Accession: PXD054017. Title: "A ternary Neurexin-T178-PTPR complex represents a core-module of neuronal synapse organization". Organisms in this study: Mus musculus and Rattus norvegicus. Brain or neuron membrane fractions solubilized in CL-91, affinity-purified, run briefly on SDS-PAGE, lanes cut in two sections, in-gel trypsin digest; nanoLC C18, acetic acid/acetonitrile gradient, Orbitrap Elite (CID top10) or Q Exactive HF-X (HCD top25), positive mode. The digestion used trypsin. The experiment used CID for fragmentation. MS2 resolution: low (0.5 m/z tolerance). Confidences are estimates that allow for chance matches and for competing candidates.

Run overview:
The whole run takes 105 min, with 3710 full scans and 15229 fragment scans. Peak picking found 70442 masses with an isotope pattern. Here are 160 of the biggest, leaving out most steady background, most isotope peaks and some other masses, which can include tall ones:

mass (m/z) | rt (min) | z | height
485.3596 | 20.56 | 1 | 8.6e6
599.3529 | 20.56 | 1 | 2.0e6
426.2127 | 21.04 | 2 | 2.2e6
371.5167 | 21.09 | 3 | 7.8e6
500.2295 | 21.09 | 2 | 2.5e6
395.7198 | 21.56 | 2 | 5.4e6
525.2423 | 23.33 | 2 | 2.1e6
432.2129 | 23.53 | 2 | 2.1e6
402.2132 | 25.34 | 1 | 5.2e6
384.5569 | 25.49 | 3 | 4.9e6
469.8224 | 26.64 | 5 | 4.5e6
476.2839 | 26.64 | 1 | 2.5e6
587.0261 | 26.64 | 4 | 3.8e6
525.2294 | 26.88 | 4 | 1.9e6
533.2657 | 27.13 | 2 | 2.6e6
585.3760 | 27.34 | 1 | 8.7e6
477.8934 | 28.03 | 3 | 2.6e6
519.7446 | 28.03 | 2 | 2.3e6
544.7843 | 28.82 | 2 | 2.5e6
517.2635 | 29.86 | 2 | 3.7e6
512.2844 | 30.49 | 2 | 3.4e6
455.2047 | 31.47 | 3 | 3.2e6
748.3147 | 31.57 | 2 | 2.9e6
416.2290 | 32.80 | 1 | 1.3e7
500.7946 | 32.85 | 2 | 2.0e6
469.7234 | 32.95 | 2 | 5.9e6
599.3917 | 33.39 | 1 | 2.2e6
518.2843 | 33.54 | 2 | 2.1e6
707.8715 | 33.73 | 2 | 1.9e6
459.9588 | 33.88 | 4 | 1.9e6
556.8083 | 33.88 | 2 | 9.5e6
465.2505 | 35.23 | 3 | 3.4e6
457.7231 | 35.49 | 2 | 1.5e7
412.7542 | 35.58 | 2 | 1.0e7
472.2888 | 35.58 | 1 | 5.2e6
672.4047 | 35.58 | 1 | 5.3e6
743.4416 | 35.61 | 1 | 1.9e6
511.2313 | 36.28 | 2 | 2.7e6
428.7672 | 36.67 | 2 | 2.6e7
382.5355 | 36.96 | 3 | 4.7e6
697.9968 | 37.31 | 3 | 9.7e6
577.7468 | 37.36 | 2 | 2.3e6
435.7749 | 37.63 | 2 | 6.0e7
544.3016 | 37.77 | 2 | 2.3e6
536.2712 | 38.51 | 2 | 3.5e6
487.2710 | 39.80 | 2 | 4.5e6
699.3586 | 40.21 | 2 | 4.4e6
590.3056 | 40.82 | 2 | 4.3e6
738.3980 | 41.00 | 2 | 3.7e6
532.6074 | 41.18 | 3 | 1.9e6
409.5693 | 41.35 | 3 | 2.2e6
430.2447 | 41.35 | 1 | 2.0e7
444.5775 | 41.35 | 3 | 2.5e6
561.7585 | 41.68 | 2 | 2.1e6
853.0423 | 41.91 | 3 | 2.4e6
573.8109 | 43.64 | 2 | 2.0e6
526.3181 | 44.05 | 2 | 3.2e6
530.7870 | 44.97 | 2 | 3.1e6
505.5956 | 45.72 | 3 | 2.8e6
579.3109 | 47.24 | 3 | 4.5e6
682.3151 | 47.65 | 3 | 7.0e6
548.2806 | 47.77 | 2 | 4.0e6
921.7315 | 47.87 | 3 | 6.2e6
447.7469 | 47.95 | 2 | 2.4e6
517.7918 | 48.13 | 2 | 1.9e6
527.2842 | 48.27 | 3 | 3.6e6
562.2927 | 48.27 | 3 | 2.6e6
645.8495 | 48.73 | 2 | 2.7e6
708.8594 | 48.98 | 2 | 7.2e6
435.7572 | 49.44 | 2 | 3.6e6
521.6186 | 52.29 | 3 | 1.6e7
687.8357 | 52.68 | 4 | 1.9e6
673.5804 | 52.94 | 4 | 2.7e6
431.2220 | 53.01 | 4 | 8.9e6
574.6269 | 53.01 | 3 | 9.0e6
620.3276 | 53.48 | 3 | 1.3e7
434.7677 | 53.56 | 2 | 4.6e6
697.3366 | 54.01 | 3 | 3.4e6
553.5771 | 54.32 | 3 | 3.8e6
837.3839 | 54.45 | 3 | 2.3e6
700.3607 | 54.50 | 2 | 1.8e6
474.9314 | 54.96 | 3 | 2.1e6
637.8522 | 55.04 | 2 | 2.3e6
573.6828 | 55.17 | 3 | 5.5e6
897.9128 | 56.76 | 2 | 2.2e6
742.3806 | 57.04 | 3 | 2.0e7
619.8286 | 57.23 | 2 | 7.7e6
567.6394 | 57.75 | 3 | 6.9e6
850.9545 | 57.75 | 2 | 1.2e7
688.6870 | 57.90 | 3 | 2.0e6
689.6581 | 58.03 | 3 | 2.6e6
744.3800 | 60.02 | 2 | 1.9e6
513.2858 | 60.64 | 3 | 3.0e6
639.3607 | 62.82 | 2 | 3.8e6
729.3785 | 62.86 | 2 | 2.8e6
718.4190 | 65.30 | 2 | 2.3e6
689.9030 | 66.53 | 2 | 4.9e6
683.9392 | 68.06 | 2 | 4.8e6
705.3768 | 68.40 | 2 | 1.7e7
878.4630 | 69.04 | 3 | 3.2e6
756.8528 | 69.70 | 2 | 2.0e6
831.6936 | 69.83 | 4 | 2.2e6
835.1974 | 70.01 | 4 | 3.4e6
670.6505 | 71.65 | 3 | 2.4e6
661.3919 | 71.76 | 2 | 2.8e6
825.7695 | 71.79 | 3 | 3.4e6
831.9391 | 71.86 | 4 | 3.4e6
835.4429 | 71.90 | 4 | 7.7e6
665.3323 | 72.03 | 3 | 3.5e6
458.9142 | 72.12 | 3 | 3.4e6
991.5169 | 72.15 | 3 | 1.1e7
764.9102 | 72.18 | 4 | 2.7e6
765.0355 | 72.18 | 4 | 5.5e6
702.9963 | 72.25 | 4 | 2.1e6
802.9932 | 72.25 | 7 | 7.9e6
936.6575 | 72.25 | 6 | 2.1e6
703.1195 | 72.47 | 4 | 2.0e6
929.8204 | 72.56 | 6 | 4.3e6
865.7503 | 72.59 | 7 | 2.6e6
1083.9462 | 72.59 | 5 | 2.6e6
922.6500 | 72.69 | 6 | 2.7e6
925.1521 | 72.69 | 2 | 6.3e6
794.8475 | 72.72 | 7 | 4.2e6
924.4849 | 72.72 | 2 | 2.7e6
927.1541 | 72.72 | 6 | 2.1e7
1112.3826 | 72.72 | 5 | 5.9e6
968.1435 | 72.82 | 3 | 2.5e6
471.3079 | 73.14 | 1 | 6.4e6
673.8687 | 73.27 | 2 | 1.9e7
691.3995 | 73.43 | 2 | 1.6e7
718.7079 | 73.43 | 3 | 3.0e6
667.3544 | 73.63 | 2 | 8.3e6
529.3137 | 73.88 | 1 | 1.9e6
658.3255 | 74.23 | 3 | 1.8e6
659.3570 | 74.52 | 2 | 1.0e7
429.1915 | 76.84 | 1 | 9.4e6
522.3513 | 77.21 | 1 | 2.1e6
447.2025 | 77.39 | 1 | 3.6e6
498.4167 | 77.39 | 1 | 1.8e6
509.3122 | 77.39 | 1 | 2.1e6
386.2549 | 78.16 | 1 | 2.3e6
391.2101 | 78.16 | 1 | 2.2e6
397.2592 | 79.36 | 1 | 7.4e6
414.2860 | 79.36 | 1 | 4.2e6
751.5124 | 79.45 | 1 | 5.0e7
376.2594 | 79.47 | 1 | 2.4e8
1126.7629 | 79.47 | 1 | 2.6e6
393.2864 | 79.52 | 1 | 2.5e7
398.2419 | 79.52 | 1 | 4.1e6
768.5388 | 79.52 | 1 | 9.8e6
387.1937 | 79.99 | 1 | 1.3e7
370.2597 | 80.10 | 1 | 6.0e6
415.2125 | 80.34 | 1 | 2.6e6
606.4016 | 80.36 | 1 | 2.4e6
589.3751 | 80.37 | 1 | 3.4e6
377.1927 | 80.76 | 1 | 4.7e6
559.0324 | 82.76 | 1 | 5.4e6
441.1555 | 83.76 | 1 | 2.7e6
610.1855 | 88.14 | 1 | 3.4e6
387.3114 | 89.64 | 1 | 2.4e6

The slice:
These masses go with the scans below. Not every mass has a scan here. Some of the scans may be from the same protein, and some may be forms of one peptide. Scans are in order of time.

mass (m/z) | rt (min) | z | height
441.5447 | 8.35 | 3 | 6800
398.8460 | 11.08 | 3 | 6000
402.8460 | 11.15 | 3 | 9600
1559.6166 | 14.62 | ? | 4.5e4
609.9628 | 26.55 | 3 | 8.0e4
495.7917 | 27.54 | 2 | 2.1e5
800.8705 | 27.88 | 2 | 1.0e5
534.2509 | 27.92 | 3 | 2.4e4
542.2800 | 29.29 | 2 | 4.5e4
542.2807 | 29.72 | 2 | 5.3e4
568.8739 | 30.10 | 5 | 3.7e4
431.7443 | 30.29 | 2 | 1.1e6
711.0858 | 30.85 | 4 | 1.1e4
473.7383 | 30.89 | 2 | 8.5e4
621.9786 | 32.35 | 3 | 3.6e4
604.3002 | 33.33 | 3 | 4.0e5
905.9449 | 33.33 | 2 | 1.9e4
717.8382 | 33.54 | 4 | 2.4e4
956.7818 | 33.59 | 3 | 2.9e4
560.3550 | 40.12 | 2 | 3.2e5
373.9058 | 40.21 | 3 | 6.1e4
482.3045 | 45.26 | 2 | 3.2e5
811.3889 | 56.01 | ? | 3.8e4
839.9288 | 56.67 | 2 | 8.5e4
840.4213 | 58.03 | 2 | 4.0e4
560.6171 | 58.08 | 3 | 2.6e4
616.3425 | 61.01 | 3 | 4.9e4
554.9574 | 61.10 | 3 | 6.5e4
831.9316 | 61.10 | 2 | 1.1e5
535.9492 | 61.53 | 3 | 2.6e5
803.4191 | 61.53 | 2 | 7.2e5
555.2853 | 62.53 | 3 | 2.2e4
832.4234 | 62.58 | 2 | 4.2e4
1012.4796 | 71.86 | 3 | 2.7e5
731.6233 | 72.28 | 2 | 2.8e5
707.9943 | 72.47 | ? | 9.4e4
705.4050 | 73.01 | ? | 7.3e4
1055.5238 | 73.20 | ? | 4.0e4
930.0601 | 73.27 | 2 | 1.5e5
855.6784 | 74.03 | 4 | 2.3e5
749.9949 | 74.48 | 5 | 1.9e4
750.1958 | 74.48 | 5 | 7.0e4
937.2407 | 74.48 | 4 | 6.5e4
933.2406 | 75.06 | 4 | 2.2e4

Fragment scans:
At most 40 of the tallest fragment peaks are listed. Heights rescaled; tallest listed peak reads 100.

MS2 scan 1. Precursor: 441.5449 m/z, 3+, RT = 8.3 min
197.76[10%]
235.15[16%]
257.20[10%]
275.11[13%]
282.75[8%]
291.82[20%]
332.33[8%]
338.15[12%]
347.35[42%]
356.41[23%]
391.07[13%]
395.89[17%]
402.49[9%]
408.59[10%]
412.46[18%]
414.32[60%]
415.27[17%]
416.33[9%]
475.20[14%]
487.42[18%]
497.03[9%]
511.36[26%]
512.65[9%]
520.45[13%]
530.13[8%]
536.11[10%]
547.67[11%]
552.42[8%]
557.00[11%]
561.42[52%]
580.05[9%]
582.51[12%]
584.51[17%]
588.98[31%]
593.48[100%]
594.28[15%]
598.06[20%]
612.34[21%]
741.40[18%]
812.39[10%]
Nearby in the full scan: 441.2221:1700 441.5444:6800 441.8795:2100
Peptide call: HPDM(ox)DEAVHKK
Chance of being right: 99%
Matched peaks: y3 412.46 | y4 511.36 | y5 582.51 | y5++ 291.82 | y6++ 356.41 | y8++ 487.42 | y10++ 593.48 | b2 235.15 | b5 612.34 | b6 741.40 | b7 812.39 | b10++ 588.98 | y6-H2O++ 347.35 | b3-H2O 332.33 | b10-H2O++ 580.05

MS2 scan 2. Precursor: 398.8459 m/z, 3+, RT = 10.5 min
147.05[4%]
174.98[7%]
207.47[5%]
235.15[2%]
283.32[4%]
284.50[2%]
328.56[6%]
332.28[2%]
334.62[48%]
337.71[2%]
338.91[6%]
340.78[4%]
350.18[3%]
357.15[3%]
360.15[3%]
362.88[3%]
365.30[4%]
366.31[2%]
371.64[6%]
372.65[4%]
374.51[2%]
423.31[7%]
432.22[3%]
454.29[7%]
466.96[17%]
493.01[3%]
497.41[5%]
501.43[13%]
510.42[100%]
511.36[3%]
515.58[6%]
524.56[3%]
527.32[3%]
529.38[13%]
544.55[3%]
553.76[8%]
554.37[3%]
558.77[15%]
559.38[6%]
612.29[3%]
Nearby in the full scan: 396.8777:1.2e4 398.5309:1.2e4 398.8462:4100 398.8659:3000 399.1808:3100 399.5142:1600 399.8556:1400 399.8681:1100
Relative to scan 1, this peptide measures about 128.10 Da lighter. Recurring here: scan 1's b2 and b5. Shifted by that mass, divided by the ion's charge: that scan's y5 to 454.29 (y4 here), y8++ to 423.31 (y7++ here), y10++ to 529.38 (y9++ here).
Peptide call: HPDM(ox)DEAVHK
Chance of being right: 99%
Matched peaks: y1 147.05 | y4 454.29 | y7++ 423.31 | y9++ 529.38 | b2 235.15 | b3 350.18 | b5 612.29

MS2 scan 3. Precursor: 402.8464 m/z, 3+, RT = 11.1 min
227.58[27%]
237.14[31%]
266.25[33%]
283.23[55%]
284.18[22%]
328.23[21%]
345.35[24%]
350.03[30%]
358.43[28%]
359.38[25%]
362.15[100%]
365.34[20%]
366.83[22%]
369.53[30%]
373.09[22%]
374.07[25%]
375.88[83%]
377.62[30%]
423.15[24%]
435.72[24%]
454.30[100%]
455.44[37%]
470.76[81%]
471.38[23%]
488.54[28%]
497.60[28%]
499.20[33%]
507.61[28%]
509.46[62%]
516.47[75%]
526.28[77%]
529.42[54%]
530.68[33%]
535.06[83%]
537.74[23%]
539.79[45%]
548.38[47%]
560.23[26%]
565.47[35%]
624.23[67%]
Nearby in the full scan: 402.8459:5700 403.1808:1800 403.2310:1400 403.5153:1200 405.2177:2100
Peptide call: (fo)-HPDMDEAVHK
Chance of being right: 35%
Matched peaks: y4 454.30 | b5 624.23 | b6++ 377.62 | b9++ 530.68 | y3-H2O 365.34 | y6++ or a3 350.03 | y4 M+1 455.44

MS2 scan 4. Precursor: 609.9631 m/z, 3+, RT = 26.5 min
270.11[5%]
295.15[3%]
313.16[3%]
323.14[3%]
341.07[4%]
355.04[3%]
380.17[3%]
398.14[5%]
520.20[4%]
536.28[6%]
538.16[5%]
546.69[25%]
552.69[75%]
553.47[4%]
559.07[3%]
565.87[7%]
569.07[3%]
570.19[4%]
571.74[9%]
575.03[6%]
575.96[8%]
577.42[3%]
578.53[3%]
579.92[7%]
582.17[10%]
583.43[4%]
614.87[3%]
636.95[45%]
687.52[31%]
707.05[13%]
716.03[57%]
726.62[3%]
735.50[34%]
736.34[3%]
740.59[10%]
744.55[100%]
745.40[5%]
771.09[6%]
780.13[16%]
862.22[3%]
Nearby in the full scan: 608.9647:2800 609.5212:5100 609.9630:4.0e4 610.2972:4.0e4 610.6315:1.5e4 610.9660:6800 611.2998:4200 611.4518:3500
Peptide call: DGPAGGTGGSGGPGGSLGSR(me)GR
Chance of being right: 30%
Matched peaks: y12++ 536.28 | y13++ 579.92 | y15++ 636.95 | y16++ 687.52 | y17++ 716.03 | y18++ 744.55 | y19++ 780.13 | y20+++ 552.69 | y21+++ 571.74 | b3 270.11 | b4 341.07 | b5 398.14 | y17-H2O++ 707.05 | y18-H2O++ 735.50 | b4-H2O 323.14 | b5-H2O 380.17 | b7-H2O 538.16

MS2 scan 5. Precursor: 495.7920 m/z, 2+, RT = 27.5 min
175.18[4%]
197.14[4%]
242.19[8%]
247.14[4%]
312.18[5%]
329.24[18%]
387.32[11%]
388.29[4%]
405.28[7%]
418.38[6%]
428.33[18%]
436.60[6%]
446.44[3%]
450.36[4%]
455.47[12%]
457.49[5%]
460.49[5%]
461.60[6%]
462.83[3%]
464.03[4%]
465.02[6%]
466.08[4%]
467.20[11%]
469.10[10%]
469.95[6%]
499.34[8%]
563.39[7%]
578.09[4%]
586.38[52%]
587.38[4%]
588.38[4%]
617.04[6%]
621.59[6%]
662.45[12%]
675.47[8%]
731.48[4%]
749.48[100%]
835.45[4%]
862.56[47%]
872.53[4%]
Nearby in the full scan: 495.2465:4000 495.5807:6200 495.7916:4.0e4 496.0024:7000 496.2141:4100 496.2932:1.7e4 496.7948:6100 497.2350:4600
Peptide call: KLYSAVPGR
Chance of being right: 99%
Matched peaks: y1 175.18 | y3 329.24 | y4 428.33 | y5 499.34 | y6 586.38 | y7 749.48 | y8 862.56 | b2 242.19 | b3 405.28 | b5 563.39 | b6 662.45 | y3-NH3 312.18 | b3-H2O 387.32 | y6 M+1 587.38

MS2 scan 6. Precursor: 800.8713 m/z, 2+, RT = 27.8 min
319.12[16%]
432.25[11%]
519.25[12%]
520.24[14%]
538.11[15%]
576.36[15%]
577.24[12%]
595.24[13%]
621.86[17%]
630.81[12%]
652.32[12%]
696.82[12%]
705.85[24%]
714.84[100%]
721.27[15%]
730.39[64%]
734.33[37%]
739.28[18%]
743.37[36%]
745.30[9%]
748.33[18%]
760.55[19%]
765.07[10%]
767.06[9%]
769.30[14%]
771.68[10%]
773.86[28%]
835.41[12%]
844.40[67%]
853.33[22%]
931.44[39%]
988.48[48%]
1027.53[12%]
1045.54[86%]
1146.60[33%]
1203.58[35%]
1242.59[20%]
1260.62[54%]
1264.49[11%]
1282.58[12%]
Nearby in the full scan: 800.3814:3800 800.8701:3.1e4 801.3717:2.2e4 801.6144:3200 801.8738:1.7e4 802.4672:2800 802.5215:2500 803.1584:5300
Peptide call: DGPAGGTGGSGGPGGSLGSR
Chance of being right: 99%
Matched peaks: y3 319.12 | y4 432.25 | y5 519.25 | y6 576.36 | y8 730.39 | y10 844.40 | y11 931.44 | y12 988.48 | y13 1045.54 | y14 1146.60 | y15 1203.58 | y16 1260.62 | y16++ 630.81 | y18++ 714.84 | y19++ 743.37 | b17 1282.58 | y13-H2O 1027.53 | y16-H2O 1242.59 | y16-H2O++ 621.86 | y18-H2O++ 705.85 | b7-H2O 538.11 | b8-H2O 595.24 | b9-H2O 652.32 | b10-H2O 739.28 | b12-H2O 853.33 | b17-H2O 1264.49

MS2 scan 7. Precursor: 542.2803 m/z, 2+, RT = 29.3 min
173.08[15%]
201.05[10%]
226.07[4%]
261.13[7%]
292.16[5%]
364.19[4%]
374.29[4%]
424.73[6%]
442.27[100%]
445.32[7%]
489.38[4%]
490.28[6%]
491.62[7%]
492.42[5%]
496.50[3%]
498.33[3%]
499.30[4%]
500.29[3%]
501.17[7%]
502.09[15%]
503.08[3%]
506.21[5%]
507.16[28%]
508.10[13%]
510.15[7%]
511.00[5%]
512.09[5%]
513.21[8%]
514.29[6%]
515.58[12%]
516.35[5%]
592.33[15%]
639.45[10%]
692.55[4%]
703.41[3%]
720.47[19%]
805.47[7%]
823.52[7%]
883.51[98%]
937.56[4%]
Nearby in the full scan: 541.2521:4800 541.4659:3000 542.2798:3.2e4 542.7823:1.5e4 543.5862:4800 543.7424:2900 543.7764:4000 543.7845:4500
Peptide call: TVYQM(ox)ALNK
Chance of being right: 99%
Matched peaks: y2 261.13 | y3 374.29 | y4 445.32 | y5 592.33 | y6 720.47 | y7 883.51 | y7++ 442.27 | b2 201.05 | b3 364.19 | b5 639.45 | b7 823.52 | b8 937.56 | y6-NH3 703.41 | b7-H2O 805.47 | a2 173.08

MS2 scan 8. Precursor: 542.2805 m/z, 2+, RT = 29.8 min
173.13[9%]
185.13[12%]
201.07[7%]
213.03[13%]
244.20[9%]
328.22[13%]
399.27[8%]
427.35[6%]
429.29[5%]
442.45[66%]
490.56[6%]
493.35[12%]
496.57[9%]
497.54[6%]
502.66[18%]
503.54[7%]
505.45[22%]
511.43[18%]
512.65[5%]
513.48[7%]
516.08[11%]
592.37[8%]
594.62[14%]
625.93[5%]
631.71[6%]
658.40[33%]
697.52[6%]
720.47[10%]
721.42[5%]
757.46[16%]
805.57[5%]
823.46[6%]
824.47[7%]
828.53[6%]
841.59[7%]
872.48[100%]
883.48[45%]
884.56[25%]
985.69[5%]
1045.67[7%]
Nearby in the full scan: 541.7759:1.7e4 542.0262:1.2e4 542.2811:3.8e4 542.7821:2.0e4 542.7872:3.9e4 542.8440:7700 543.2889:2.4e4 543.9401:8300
Same precursor as scan 7. The peaks in common include scan 7's b2, b7, y5, y6, y7 and y7++.
Peptide call: TVYQM(ox)ALNK
Chance of being right: 98%
Matched peaks: y5 592.37 | y6 720.47 | y7 883.48 | y7++ 442.45 | b2 201.07 | b7 823.46 | y2-NH3 244.20 | y4-H2O 427.35 | b7-H2O 805.57 | a2 173.13 | y6 M+1 721.42 | y7 M+1 884.56

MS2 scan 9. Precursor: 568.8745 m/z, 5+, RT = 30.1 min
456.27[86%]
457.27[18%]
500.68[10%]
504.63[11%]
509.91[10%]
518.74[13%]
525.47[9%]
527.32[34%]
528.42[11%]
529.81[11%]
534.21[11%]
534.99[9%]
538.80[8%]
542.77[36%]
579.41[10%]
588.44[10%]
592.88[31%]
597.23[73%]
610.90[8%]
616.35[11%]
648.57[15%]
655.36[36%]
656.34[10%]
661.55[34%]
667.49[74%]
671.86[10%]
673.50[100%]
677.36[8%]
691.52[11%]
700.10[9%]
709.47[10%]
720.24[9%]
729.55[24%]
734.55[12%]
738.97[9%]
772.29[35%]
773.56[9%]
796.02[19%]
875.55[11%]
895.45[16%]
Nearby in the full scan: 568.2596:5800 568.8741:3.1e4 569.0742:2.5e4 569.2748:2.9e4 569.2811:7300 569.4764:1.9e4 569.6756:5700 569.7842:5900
Peptide call: GGGPSPTSGAPSPSHHSSSGGSSGPAQAPALR
Chance of being right: 60%
Matched peaks: y4 456.27 | y5 527.32 | y6 655.36 | b24+++ 673.50 | b27+++ 772.29 | y4 M+1 457.27 | y5 M+1 528.42 | y6 M+1 656.34

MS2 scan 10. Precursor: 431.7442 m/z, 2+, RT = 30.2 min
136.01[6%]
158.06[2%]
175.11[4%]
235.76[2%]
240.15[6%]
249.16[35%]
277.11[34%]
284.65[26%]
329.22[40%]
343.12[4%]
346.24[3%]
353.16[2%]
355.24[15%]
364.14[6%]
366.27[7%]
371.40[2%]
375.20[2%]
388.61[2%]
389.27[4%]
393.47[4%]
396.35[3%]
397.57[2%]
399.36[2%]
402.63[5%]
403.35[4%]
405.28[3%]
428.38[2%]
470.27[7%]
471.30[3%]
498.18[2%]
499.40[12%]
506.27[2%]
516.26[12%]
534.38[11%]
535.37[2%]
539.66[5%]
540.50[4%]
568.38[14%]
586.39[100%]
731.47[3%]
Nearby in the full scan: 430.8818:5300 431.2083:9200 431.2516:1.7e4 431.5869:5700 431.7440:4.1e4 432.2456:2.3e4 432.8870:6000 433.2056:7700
Compared with scan 5, the neutral mass is about 128.10 Da lighter. Recurring here: scan 5's y1, y3, y4, y5 and y6. Shifted by that mass: scan 5's b3 to 277.11 (b2 here), b6 to 534.38 (b5 here).
Peptide call: LYSAVPGR
Chance of being right: 99%
Matched peaks: y1 175.11 | y3 329.22 | y4 428.38 | y5 499.40 | y6 586.39 | b2 277.11 | b3 364.14 | b5 534.38 | y1-NH3 158.06 | y6-H2O 568.38 | y6-H2O++ 284.65 | y7-H2O 731.47 | b3-H2O 346.24 | b5-H2O 516.26 | a2 249.16 | imm Y 136.01 | b5 M+1 535.37

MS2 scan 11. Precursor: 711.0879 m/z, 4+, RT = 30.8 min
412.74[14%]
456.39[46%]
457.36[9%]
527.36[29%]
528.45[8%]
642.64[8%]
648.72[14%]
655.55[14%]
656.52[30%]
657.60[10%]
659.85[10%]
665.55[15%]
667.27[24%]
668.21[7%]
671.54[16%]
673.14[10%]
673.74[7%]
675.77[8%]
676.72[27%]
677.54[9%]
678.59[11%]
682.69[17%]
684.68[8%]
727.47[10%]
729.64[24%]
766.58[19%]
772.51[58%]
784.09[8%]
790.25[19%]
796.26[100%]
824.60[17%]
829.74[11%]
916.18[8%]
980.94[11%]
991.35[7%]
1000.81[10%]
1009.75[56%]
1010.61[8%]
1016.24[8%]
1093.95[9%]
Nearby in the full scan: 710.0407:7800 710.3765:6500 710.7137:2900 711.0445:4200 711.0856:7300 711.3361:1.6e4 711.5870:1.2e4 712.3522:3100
Peptide call: GGGPSPTSGAPSPSHHSSSGGSSGPAQ(deam)APALR
Chance of being right: 85%
Matched peaks: y4 456.39 | y5 527.36 | y6 656.52 | y7 727.47 | y8 824.60 | y27+++ 829.74 | b23++ 980.94 | b24++ 1009.75 | b24+++ 673.74 | b26++ 1093.95 | b26+++ 729.64 | b27+++ 772.51 | b28+++ 796.26 | b24-H2O++ 1000.81 | y4 M+1 457.36 | y6 M+1 657.60

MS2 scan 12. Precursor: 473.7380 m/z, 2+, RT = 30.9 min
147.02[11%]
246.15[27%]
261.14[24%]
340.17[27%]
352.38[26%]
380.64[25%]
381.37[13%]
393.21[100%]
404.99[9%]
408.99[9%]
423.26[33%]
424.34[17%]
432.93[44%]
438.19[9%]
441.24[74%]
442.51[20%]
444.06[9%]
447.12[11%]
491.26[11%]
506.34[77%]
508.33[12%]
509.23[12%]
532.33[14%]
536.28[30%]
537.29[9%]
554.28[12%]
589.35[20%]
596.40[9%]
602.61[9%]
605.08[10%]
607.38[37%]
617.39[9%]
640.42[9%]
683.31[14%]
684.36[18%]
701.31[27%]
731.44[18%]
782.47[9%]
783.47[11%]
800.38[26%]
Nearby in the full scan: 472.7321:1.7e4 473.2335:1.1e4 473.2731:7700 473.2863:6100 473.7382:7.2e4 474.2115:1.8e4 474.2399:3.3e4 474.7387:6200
Peptide call: (pyro)-QGGNTLM(ox)VK
Chance of being right: 99%
Matched peaks: y1 147.02 | y2 246.15 | y3 393.21 | y4 506.34 | y5 607.38 | b4 340.17 | b5 441.24 | b6 554.28 | b7 701.31 | b8 800.38 | y5-H2O 589.35 | b5-H2O 423.26 | b6-H2O 536.28 | b7-H2O 683.31 | b7-NH3 684.36 | b8-H2O 782.47

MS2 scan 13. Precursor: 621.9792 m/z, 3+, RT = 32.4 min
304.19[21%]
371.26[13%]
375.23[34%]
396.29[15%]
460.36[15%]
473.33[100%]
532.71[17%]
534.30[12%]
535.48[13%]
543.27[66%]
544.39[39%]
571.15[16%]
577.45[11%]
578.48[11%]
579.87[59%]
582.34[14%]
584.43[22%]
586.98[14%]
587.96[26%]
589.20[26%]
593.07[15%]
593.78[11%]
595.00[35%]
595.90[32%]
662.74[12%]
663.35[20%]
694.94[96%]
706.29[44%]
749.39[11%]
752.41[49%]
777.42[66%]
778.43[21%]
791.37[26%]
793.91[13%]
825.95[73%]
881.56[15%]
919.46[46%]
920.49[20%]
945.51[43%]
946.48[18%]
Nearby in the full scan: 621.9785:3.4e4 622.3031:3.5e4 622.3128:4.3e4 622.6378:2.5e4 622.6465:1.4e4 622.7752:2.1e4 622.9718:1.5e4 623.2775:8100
Peptide call: KIEYEQQPAAVPSM(ox)EK
Chance of being right: 99%
Matched peaks: y5++ 304.19 | y6 706.29 | y7 777.42 | y9 945.51 | y9++ 473.33 | b3 371.26 | b4 534.30 | b5 663.35 | b6 791.37 | b6++ 396.29 | b7 919.46 | b7++ 460.36 | b10++ 579.87 | b9-H2O++ 535.48 | y7 M+1 778.43 | b7 M+1 920.49 | y9 M+1 946.48

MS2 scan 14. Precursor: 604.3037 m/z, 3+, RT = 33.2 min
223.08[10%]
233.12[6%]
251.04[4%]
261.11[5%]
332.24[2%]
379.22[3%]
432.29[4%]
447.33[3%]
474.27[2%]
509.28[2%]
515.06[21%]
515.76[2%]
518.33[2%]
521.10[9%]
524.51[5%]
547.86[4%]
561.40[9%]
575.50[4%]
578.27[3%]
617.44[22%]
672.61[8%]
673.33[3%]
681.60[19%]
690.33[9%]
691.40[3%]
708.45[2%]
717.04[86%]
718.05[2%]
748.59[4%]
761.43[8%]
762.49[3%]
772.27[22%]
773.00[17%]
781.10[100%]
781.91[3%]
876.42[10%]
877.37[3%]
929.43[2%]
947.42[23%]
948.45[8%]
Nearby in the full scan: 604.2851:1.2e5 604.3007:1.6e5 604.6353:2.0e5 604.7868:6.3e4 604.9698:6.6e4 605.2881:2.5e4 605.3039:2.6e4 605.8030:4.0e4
Peptide call: SYQAQGEGEISLSKGEK
Chance of being right: 90%
Matched peaks: y10++ 524.51 | y12++ 617.44 | y13++ 681.60 | y14++ 717.04 | y15++ 781.10 | y15+++ 521.10 | b2 251.04 | b3 379.22 | b5 578.27 | b2-H2O 233.12 | a2 223.08 | y15-H2O+++ or y10-H2O++ 515.06 | y13-H2O++ or y13-NH3++ 672.61 | y15-H2O++ or y15-NH3++ 772.27

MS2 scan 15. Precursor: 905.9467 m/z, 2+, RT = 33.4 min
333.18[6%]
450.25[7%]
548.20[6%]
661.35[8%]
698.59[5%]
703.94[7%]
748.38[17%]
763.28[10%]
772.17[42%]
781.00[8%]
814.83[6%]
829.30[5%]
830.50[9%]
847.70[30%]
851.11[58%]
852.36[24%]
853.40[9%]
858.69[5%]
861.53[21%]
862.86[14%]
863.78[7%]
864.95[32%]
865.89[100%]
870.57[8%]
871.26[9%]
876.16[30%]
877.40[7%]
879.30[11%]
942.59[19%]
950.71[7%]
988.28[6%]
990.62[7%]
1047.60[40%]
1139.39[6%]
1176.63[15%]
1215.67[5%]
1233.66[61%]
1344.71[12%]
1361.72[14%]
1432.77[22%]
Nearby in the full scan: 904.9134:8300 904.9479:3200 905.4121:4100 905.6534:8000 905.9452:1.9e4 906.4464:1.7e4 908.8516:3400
Peptide call: SYQAQGEGEISLSKGEK
Chance of being right: 99%
Matched peaks: y3 333.18 | y5 548.20 | y6 661.35 | y7 748.38 | y8 861.53 | y9 990.62 | y10 1047.60 | y11 1176.63 | y12 1233.66 | y13 1361.72 | y14 1432.77 | y15++ 781.00 | y16++ 862.86 | b4 450.25 | y12-H2O 1215.67 | y13-NH3 1344.71 | y15-H2O++ 772.17

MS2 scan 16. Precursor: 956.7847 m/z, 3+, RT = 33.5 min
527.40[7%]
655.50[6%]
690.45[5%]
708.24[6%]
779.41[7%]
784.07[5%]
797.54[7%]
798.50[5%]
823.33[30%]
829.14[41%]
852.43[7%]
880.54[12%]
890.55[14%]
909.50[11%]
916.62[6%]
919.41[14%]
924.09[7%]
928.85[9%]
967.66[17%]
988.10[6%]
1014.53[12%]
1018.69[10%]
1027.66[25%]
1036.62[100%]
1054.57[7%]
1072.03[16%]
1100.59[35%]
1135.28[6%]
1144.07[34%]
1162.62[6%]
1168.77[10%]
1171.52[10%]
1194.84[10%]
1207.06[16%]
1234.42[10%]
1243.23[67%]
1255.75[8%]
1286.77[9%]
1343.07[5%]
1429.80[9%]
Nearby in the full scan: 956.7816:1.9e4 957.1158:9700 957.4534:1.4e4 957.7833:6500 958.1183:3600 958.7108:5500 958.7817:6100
Peptide call: (fo)-GGGPSPTSGAPSPSHHSSSGGSSGPAQAPALR
Chance of being right: 60%
Alternative assignments: GGGPS(fo)PTSGAPSPSHHSSSGGSSGPAQAPALR (prob. 15%)
Too few site-determining ions to place the modification firmly.
Matched peaks (top candidate): y5 527.40 | y6 655.50 | y9 880.54 | y10 967.66 | y11 1054.57 | y13 1168.77 | y14 1255.75 | y16 1429.80 | y17++ 784.07 | y21++ 988.10 | y22++ 1036.62 | y24++ 1100.59 | y25++ 1144.07 | y26++ 1194.84 | y27++ 1243.23 | y27+++ 829.14 | y28++ 1286.77 | y29+++ 890.55 | y30+++ 909.50 | y31+++ 928.85 | b10 797.54 | b27++ 1171.52 | b28++ 1207.06 | y22-H2O++ 1027.66 | y25-H2O++ 1135.28 | y27-H2O++ 1234.42 | b10-H2O 779.41 | b24-H2O++ 1014.53 | b27-H2O++ 1162.62 | b25++ or y23++ 1072.03

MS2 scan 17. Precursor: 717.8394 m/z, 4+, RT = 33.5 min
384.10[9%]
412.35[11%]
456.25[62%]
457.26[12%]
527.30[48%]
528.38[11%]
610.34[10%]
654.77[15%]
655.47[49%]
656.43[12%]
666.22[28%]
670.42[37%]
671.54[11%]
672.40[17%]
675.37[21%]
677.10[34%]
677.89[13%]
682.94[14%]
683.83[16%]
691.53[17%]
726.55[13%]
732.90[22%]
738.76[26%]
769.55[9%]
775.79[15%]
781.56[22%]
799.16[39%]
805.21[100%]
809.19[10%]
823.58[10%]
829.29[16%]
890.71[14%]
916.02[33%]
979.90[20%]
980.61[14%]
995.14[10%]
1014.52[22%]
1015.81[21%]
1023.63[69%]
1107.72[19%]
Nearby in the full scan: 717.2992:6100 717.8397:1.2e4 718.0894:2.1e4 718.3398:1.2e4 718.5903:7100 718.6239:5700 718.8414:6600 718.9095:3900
Peptide call: no reliable match

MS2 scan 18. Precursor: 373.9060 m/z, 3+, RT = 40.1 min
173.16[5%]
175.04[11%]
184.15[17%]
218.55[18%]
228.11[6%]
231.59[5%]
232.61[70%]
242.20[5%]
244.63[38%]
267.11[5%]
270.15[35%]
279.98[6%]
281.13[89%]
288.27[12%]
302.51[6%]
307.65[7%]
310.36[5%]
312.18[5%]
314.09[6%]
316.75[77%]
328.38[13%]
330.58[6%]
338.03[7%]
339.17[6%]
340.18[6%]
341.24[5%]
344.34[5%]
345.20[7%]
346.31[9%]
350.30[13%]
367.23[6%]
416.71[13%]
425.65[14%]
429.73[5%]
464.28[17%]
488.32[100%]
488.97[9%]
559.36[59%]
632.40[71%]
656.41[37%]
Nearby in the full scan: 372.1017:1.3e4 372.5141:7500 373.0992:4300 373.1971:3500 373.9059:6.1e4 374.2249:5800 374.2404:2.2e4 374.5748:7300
Peptide call: RLPPPAISLR
Chance of being right: 99%
Matched peaks: y1 175.04 | y2 288.27 | y4 488.32 | y4++ 244.63 | y5 559.36 | y6 656.41 | y8++ 425.65 | b2 270.15 | b3 367.23 | b3++ 184.15 | b4 464.28 | b4++ 232.61 | b5++ 281.13 | b6 632.40 | b6++ 316.75 | b3-NH3 350.30 | a2 242.20 | b8++ or y8-H2O++ 416.71

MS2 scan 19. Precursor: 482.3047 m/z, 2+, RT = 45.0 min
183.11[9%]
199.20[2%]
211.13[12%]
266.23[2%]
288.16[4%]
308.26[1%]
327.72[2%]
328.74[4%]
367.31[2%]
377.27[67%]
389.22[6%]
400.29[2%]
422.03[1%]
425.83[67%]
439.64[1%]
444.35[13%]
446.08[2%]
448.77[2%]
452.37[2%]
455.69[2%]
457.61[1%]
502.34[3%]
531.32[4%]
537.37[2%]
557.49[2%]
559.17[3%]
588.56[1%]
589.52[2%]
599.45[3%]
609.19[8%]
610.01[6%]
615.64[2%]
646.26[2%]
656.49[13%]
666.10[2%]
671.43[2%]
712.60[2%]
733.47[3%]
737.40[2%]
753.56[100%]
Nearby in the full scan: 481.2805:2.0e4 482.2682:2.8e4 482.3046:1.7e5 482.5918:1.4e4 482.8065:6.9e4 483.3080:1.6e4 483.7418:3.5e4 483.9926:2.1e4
Compared with scan 18, this peptide measures about 156.10 Da lighter. Recurring here: scan 18's y2, y6 and y8++. Moved by the same mass: that scan's b3 to 211.13 (b2 here).
Peptide call: LPPPAISLR
Chance of being right: 99%
Matched peaks: y2 288.16 | y6 656.49 | y6++ 328.74 | y7 753.56 | y7++ 377.27 | y8++ 425.83 | b2 211.13 | a2 183.11

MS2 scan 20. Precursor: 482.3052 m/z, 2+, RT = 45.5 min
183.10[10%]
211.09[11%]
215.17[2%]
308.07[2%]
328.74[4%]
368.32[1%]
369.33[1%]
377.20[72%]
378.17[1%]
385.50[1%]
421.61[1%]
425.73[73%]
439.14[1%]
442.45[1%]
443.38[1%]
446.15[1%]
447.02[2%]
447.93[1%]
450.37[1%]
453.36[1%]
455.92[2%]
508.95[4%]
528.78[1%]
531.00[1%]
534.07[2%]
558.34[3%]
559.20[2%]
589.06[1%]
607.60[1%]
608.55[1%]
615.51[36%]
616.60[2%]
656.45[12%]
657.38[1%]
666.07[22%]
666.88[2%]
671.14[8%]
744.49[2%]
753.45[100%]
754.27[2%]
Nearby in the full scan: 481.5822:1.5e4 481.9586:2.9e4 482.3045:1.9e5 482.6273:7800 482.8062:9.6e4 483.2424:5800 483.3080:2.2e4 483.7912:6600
The same precursor as scan 19. Shared peaks include that scan's b2, y6, y6++, y7, y7++ and y8++.
Peptide call: LPPPAISLR
Chance of being right: 99%
Matched peaks: y6 656.45 | y6++ 328.74 | y7 753.45 | y7++ 377.20 | y8++ 425.73 | b2 211.09 | b3 308.07 | a2 183.10 | y6 M+1 657.38 | y7 M+1 754.27

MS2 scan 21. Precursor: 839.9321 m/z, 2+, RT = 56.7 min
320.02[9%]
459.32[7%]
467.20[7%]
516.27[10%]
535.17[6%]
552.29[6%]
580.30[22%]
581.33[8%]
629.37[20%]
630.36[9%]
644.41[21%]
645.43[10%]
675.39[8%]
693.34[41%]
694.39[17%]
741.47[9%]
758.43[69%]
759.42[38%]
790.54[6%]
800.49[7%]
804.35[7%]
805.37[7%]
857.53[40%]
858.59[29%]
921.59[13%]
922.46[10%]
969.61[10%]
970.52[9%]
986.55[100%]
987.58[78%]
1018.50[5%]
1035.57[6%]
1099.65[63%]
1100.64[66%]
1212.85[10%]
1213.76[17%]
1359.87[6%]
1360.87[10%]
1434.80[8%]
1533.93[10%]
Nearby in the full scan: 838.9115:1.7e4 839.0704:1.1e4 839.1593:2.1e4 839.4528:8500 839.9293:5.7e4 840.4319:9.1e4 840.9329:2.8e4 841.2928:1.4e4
Peptide call: M(ox)GDFLIEVNGQNVVK
Chance of being right: 99%
Matched peaks: y4 459.32 | y6 644.41 | y7 758.43 | y8 857.53 | y9 986.55 | y10 1099.65 | y11 1212.85 | y12 1359.87 | b3 320.02 | b4 467.20 | b5 580.30 | b6 693.34 | b8 921.59 | b9 1035.57 | y7-NH3 741.47 | y9-NH3 969.61 | b6-H2O 675.39 | b7-H2O 804.35 | b9-NH3 1018.50 | a5 552.29 | b5 M+1 581.33 | y6 M+1 645.43 | b6 M+1 694.39 | y7 M+1 759.42 | b8 M+1 922.46 | y9 M+1 987.58

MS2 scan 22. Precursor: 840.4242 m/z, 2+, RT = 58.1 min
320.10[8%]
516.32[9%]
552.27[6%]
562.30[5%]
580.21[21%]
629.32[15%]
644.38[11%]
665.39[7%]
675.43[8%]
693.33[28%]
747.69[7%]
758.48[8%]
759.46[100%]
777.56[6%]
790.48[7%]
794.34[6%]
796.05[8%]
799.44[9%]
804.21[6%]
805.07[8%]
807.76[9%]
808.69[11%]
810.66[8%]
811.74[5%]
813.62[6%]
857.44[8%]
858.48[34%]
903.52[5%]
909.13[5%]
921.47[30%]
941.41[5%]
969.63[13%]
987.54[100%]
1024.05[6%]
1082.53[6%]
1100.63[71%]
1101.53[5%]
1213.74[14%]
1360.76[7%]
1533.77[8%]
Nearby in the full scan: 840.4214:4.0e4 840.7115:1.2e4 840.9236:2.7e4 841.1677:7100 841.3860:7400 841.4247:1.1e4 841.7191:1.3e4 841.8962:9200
Against scan 21, the neutral mass is about 0.98 Da heavier. The peaks in common include scan 21's b3, b5, b6, b8 and y6.
Peptide call: M(ox)GDFLIEVN(deam)GQNVVK
Chance of being right: 90%
Matched peaks: y6 644.38 | y7 759.46 | y8 858.48 | y9 987.54 | y10 1100.63 | y11 1213.74 | y12 1360.76 | b3 320.10 | b5 580.21 | b6 693.33 | b8 921.47 | b14 1533.77 | y10-H2O 1082.53 | b5-H2O 562.30 | b6-H2O 675.43 | b8-H2O 903.52 | a5 552.27 | a6 665.39 | a7 794.34 | y10 M+1 1101.53

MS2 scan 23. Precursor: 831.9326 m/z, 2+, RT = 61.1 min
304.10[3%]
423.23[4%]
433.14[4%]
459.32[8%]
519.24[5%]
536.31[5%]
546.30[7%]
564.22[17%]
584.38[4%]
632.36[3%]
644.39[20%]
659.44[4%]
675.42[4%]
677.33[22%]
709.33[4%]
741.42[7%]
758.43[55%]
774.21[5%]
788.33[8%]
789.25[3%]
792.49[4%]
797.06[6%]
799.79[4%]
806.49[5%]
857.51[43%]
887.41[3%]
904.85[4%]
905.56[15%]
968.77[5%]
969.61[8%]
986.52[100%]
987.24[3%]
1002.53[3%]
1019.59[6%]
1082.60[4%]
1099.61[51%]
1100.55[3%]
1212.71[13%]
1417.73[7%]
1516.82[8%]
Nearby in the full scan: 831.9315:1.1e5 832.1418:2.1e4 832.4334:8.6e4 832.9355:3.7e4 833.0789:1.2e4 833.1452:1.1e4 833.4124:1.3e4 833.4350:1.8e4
Relative to scan 21, the neutral mass is about 16.00 Da lighter. Recurring here: scan 21's y4, y6, y7, y8, y9, y10 and y11. Shifted by that mass: that scan's b3 to 304.10, b5 to 564.22, b6 to 677.33, b8 to 905.56, b9 to 1019.59.
Peptide call: MGDFLIEVNGQNVVK
Chance of being right: 99%
Matched peaks: y4 459.32 | y6 644.39 | y7 758.43 | y8 857.51 | y9 986.52 | y10 1099.61 | y11 1212.71 | b3 304.10 | b5 564.22 | b6 677.33 | b7 806.49 | b8 905.56 | b9 1019.59 | b13 1417.73 | b14 1516.82 | y7-NH3 741.42 | y9-NH3 969.61 | y10-NH3 1082.60 | b4-H2O 433.14 | b5-H2O 546.30 | b6-H2O 659.44 | b7-H2O 788.33 | b8-H2O 887.41 | b9-NH3 1002.53 | a4 423.23 | a5 536.31 | b7-H2O M+1 789.25 | y10 M+1 1100.55

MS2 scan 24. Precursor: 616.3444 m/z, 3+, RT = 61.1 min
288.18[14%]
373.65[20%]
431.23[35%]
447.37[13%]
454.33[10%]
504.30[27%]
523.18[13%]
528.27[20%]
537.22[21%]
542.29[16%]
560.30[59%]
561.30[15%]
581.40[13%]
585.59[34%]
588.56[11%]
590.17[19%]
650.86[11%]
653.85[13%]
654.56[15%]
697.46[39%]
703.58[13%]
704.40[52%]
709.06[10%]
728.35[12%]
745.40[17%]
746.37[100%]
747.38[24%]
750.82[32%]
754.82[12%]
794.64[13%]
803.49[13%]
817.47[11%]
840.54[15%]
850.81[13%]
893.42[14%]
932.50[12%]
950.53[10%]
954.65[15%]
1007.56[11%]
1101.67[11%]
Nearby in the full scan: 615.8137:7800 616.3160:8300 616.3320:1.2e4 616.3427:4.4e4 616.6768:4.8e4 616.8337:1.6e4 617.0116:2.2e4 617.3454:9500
Peptide call: IKVLSIGEGGFWEGQVK
Chance of being right: 99%
Matched peaks: y4 431.23 | y5 560.30 | y6 746.37 | y6++ 373.65 | y7 893.42 | y7++ 447.37 | y8 950.53 | y9 1007.56 | y9++ 504.30 | y12++ 653.85 | y13++ 697.46 | y15++ 803.49 | b4 454.33 | b8 840.54 | b10 954.65 | b11 1101.67 | b13++ 709.06 | b16++ 850.81 | y8-H2O 932.50 | y5-H2O or b11-H2O++ 542.29 | y6-H2O or b14-H2O++ 728.35 | y5 M+1 561.30 | y6 M+1 747.38

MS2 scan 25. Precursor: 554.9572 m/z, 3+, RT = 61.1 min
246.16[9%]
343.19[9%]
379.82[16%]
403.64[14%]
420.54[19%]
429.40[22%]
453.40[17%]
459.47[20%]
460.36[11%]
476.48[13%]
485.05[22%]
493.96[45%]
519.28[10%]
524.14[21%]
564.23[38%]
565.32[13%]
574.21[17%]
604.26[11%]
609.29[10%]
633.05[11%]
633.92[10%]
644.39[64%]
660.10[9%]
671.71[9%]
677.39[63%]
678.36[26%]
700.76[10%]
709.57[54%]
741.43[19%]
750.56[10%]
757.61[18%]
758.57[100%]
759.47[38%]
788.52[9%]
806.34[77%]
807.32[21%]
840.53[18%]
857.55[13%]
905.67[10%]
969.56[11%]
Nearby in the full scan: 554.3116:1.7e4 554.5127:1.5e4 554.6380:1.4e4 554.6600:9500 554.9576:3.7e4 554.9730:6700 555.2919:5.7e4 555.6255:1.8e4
The same neutral mass as scan 23, in a different charge state and at about the same time. The peaks in common include that scan's b5, b6, b7, b8, y4, y6, y7 and y8.
Peptide call: MGDFLIEVNGQNVVK
Chance of being right: 99%
Matched peaks: y2 246.16 | y4 459.47 | y6 644.39 | y7 758.57 | y7++ 379.82 | y8 857.55 | y8++ 429.40 | y9++ 493.96 | b5 564.23 | b6 677.39 | b7 806.34 | b7++ 403.64 | b8 905.67 | b8++ 453.40 | b12++ 660.10 | b13++ 709.57 | y14-H2O++ 757.61 | b5 M+1 565.32 | b6 M+1 678.36 | y7 M+1 759.47 | b7 M+1 807.32

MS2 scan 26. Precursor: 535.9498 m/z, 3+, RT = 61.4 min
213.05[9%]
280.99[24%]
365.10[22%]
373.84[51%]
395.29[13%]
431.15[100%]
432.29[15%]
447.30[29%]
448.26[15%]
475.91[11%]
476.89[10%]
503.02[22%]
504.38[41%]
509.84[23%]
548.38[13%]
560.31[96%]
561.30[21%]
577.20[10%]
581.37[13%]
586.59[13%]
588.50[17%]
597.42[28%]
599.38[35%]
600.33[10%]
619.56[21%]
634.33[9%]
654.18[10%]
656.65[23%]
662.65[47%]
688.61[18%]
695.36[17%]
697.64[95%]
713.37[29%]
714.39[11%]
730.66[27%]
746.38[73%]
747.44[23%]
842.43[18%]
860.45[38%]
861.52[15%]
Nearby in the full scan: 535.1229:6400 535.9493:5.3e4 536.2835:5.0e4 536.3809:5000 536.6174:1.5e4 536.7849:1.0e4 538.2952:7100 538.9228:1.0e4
Against scan 24, the neutral mass is about 241.18 Da lighter. The peaks in common include scan 24's y5, y6, y6++, y7++, y9++ and y13++. Moved by the same mass, divided by the ion's charge: scan 24's b4 to 213.05 (b2 here), b8 to 599.38 (b6 here), b10 to 713.37 (b8 here), b11 to 860.45 (b9 here), b16++ to 730.66 (b14++ here).
Peptide call: VLSIGEGGFWEGQVK
Chance of being right: 99%
Matched peaks: y5 560.31 | y6 746.38 | y6++ 373.84 | y7++ 447.30 | y8++ 475.91 | y9++ 504.38 | y11++ 597.42 | y13++ 697.64 | b2 213.05 | b6 599.38 | b8 713.37 | b9 860.45 | b14++ 730.66 | b4-H2O 395.29 | b6-H2O 581.37 | b8-H2O 695.36 | b9-H2O 842.43 | y4 or b9++ 431.15 | b11++ or y11-H2O++ 588.50 | y5 M+1 561.30 | b6 M+1 600.33 | b8 M+1 714.39 | y6 M+1 747.44 | b9 M+1 861.52

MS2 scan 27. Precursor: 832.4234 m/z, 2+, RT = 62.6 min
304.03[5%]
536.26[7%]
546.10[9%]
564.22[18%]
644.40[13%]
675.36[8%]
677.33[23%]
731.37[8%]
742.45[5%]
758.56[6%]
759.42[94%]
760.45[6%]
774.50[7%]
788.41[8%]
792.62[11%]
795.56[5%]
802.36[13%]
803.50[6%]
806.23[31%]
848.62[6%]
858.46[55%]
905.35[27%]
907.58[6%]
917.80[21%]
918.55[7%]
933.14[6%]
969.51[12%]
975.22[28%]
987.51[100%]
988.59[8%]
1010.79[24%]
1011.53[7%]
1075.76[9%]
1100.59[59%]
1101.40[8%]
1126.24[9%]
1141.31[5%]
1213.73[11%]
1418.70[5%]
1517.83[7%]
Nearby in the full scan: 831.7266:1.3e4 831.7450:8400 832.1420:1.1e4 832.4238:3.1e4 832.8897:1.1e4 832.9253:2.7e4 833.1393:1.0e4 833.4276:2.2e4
Relative to scan 23, this peptide measures about 0.98 Da heavier. The peaks in common include scan 23's b3, b5, b6, b7, b8 and y6.
Peptide call: MGDFLIEVN(deam)GQNVVK
Chance of being right: 95%
Matched peaks: y6 644.40 | y7 759.42 | y8 858.46 | y9 987.51 | y10 1100.59 | y11 1213.73 | b3 304.03 | b5 564.22 | b6 677.33 | b7 806.23 | b8 905.35 | b13 1418.70 | b14 1517.83 | y7-NH3 742.45 | y9-H2O 969.51 | b5-H2O 546.10 | b7-H2O 788.41 | a5 536.26 | y7 M+1 760.45 | y9 M+1 988.59 | y10 M+1 1101.40

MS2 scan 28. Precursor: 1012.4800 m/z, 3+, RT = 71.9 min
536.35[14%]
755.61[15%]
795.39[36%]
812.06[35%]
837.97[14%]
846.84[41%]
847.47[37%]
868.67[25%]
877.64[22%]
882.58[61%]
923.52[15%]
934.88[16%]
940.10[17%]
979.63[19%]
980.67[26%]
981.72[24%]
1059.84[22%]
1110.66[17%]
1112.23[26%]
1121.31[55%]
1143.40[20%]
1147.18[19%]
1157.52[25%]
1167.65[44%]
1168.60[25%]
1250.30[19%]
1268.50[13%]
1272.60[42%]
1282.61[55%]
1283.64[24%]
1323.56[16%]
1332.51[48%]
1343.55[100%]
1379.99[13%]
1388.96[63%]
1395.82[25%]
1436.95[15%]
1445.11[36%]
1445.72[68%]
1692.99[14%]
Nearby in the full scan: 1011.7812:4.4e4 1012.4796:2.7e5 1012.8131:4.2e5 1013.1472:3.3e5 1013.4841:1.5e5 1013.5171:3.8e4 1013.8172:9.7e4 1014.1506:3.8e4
Peptide call: HYTVGSYDSFDAPSLIDGIDSGSDYIIK
Chance of being right: 99%
Matched peaks: y4 536.35 | y7 795.39 | y10 1110.66 | y11 1167.65 | y12 1282.61 | y13 1395.82 | y16 1692.99 | y16++ 846.84 | y18++ 940.10 | y24++ 1268.50 | b8 923.52 | b10 1157.52 | b11 1272.60 | b12 1343.55 | b16++ 877.64 | b17++ 934.88 | b21++ 1121.31 | b25++ 1332.51 | b26++ 1388.96 | b27++ 1445.11 | y16-H2O++ 837.97 | b15-H2O++ 812.06 | b16-H2O++ 868.67 | b21-H2O++ 1112.23 | y8 or y17++ 882.58 | b25-H2O++ or b25-NH3++ 1323.56 | y11 M+1 1168.60 | y12 M+1 1283.64

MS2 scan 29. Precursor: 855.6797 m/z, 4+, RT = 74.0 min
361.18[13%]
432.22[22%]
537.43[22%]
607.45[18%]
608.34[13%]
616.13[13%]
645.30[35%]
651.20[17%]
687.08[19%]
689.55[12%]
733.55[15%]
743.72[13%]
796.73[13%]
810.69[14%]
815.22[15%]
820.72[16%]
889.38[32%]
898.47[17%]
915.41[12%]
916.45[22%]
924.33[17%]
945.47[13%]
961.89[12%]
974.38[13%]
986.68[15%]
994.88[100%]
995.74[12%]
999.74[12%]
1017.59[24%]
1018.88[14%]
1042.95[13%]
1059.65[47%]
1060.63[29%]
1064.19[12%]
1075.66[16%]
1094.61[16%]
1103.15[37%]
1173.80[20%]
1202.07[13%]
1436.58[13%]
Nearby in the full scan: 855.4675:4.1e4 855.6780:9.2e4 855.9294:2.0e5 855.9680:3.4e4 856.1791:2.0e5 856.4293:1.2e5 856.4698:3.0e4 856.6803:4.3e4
Peptide call: AQTPIEEFTPTPAFPALQYLESVDEGGVAWR
Chance of being right: 90%
Matched peaks: y2 361.18 | y3 432.22 | y6 645.30 | y8 889.38 | y17++ 945.47 | y18++ 1018.88 | y20++ 1103.15 | y22++ 1202.07 | b8 916.45 | b9 1017.59 | b8-H2O 898.47

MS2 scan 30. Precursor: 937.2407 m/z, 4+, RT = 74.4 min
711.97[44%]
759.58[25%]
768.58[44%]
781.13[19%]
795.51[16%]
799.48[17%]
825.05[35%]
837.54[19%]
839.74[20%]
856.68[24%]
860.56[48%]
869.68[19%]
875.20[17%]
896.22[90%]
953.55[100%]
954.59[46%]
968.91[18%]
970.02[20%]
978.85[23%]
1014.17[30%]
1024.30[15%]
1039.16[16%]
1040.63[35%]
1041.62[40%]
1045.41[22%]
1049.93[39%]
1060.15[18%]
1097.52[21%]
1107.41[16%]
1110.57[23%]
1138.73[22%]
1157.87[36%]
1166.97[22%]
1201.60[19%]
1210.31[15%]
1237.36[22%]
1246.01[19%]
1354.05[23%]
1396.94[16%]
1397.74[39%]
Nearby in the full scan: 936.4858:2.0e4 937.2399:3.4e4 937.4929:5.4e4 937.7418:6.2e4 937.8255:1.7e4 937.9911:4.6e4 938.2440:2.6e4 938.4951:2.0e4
Peptide call: TVYQM(ox)ALNKLDEILAAAQQTISASESPGPGGLASLGK
Chance of being right: 90%
Matched peaks: y9 799.48 | y10 856.68 | y11 953.55 | y12 1040.63 | y21++ 978.85 | y22++ 1014.17 | y23++ 1049.93 | b12++ 711.97 | b13++ 768.58 | b14++ 825.05 | b15++ 860.56 | b16++ 896.22 | b20++ 1110.57 | b21++ 1166.97 | b22++ 1210.31 | b23++ 1246.01 | b25++ 1354.05 | b21-H2O++ 1157.87 | y11 M+1 954.59

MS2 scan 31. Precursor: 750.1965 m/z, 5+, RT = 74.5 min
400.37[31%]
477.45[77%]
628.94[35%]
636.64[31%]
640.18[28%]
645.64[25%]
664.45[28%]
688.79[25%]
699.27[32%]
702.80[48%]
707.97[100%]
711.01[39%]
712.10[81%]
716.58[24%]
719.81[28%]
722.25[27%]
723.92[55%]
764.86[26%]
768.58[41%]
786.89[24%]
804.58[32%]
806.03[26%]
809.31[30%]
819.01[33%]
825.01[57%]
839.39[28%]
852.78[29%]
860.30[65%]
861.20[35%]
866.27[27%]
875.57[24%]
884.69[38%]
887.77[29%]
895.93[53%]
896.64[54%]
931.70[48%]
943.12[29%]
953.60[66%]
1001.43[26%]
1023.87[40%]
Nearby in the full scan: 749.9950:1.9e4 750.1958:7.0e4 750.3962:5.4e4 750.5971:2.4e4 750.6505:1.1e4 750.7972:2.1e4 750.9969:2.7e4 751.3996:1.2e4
Peptide call: TVYQM(ox)ALNKLDEILAAAQQTISASESPGPGGLASLGK isolated at M+1
Chance of being right: 90%
Matched peaks: y7 645.64 | y9++ 400.37 | y11 953.60 | y11++ 477.45 | y14++ 628.94 | y15++ 664.45 | y16++ 707.97 | y20++ 943.12 | b12++ 712.10 | b13++ 768.58 | b14++ 825.01 | b16++ 895.93 | b17++ 931.70 | y10-NH3 839.39 | y18-H2O++ 806.03

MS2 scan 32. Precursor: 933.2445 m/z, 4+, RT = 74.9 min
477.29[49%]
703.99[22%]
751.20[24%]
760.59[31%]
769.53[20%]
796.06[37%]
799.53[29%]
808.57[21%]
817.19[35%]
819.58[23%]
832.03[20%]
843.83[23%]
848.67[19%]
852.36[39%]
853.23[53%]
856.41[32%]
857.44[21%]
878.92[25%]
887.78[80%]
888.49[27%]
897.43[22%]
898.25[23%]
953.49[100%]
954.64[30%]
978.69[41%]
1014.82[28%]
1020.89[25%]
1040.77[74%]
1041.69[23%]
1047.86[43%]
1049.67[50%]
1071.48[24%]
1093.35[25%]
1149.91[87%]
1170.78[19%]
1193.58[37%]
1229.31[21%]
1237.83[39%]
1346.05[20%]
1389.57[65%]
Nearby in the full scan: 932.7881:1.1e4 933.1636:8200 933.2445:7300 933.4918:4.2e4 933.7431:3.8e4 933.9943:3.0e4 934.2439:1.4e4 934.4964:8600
Against scan 30, the neutral mass is about 15.98 Da lighter. Recurring here: that scan's y9, y10, y11, y12 and y21++. Moved by the same mass, divided by the ion's charge: scan 30's b12++ to 703.99, b13++ to 760.59, b14++ to 817.19, b15++ to 852.36, b23++ to 1237.83.
Peptide call: TVYQMALNKLDEILAAAQQTISASESPGPGGLASLGK
Chance of being right: 90%
Matched peaks: y9 799.53 | y10 856.41 | y11 953.49 | y11++ 477.29 | y12 1040.77 | y19++ 878.92 | y21++ 978.69 | b12++ 703.99 | b13++ 760.59 | b14++ 817.19 | b15++ 852.36 | b23++ 1237.83 | b25++ 1346.05 | b26++ 1389.57 | b20-H2O++ 1093.35 | b21-H2O++ 1149.91 | b9 or y23++ 1049.67 | y10 M+1 857.44 | y11 M+1 954.64 | y12 M+1 1041.69

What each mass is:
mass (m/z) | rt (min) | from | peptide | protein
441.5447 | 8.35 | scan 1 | HPDM(ox)DEAVHKK | Shank1
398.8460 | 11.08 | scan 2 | HPDM(ox)DEAVHK | Shank1
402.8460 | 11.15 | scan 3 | (fo)-HPDMDEAVHK (only a guess) | Shank1, if the peptide is right
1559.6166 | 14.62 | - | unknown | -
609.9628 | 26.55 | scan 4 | DGPAGGTGGSGGPGGSLGSR(me)GR (only a guess) | Shank1, if the peptide is right
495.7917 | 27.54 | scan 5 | KLYSAVPGR | Shank1 (or a close relative)
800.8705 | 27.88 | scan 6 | DGPAGGTGGSGGPGGSLGSR | Shank1
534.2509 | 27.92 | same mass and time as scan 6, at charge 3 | DGPAGGTGGSGGPGGSLGSR | Shank1
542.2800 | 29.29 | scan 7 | TVYQM(ox)ALNK | Shank1
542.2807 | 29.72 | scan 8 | TVYQM(ox)ALNK | Shank1
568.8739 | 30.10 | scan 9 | GGGPSPTSGAPSPSHHSSSGGSSGPAQAPALR (uncertain) | Shank1, if the peptide is right
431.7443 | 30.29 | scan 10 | LYSAVPGR | Shank1 (or a close relative)
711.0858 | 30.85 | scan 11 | GGGPSPTSGAPSPSHHSSSGGSSGPAQ(deam)APALR | Shank1
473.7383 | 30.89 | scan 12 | (pyro)-QGGNTLM(ox)VK | Shank1
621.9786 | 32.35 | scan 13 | KIEYEQQPAAVPSM(ox)EK | Shank1
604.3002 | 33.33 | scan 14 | SYQAQGEGEISLSKGEK | Shank1
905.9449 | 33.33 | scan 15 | SYQAQGEGEISLSKGEK | Shank1
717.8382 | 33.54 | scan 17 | unknown | -
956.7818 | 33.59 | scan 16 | (fo)-GGGPSPTSGAPSPSHHSSSGGSSGPAQAPALR (uncertain) | Shank1, if the peptide is right
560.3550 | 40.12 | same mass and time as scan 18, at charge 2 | RLPPPAISLR | Shank1
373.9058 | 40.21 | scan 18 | RLPPPAISLR | Shank1
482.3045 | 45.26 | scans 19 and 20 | LPPPAISLR | Shank1
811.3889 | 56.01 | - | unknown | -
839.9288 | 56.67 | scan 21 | M(ox)GDFLIEVNGQNVVK | Shank1
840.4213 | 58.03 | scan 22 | M(ox)GDFLIEVN(deam)GQNVVK | Shank1
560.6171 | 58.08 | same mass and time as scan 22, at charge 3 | M(ox)GDFLIEVN(deam)GQNVVK | Shank1
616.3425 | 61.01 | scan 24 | IKVLSIGEGGFWEGQVK | Shank1
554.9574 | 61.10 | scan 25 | MGDFLIEVNGQNVVK | Shank1
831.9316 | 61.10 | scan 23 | MGDFLIEVNGQNVVK | Shank1
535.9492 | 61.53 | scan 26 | VLSIGEGGFWEGQVK | Shank1
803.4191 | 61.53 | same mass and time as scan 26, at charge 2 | VLSIGEGGFWEGQVK | Shank1
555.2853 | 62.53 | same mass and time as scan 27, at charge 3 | MGDFLIEVN(deam)GQNVVK | Shank1
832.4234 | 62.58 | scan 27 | MGDFLIEVN(deam)GQNVVK | Shank1
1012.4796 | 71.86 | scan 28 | HYTVGSYDSFDAPSLIDGIDSGSDYIIK | Shank1
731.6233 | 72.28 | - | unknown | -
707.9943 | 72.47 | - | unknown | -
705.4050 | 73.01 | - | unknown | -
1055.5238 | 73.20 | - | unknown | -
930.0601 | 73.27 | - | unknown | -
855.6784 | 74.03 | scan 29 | AQTPIEEFTPTPAFPALQYLESVDEGGVAWR | Shank1
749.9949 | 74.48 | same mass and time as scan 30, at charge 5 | TVYQM(ox)ALNKLDEILAAAQQTISASESPGPGGLASLGK | Shank1
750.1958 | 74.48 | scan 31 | TVYQM(ox)ALNKLDEILAAAQQTISASESPGPGGLASLGK isolated at M+1 | Shank1
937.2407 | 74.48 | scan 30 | TVYQM(ox)ALNKLDEILAAAQQTISASESPGPGGLASLGK | Shank1
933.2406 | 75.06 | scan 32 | TVYQMALNKLDEILAAAQQTISASESPGPGGLASLGK | Shank1

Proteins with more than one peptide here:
- Scans 1, 2, 5, 6, 7, 8, 10, 11, 12, 13, 14, 15, 18, 19, 20, 21, 22, 23, 24, 25, 26, 27, 28, 29, 30, 31 and 32: 18 peptides of SH3 and multiple ankyrin repeat domains protein 1 (Shank1, D3YZU1, Mus musculus). These scans cover residues 525-544, 549-557, 564-597, 633-660, 683-713, 718-732, 744-752, 759-769, 776-785, 803-818, 821-857 and 1060-1091 of its 2167 residues. 2 of the peptides could also come from a close relative. Scans 3, 4, 9 and 16 may belong here too.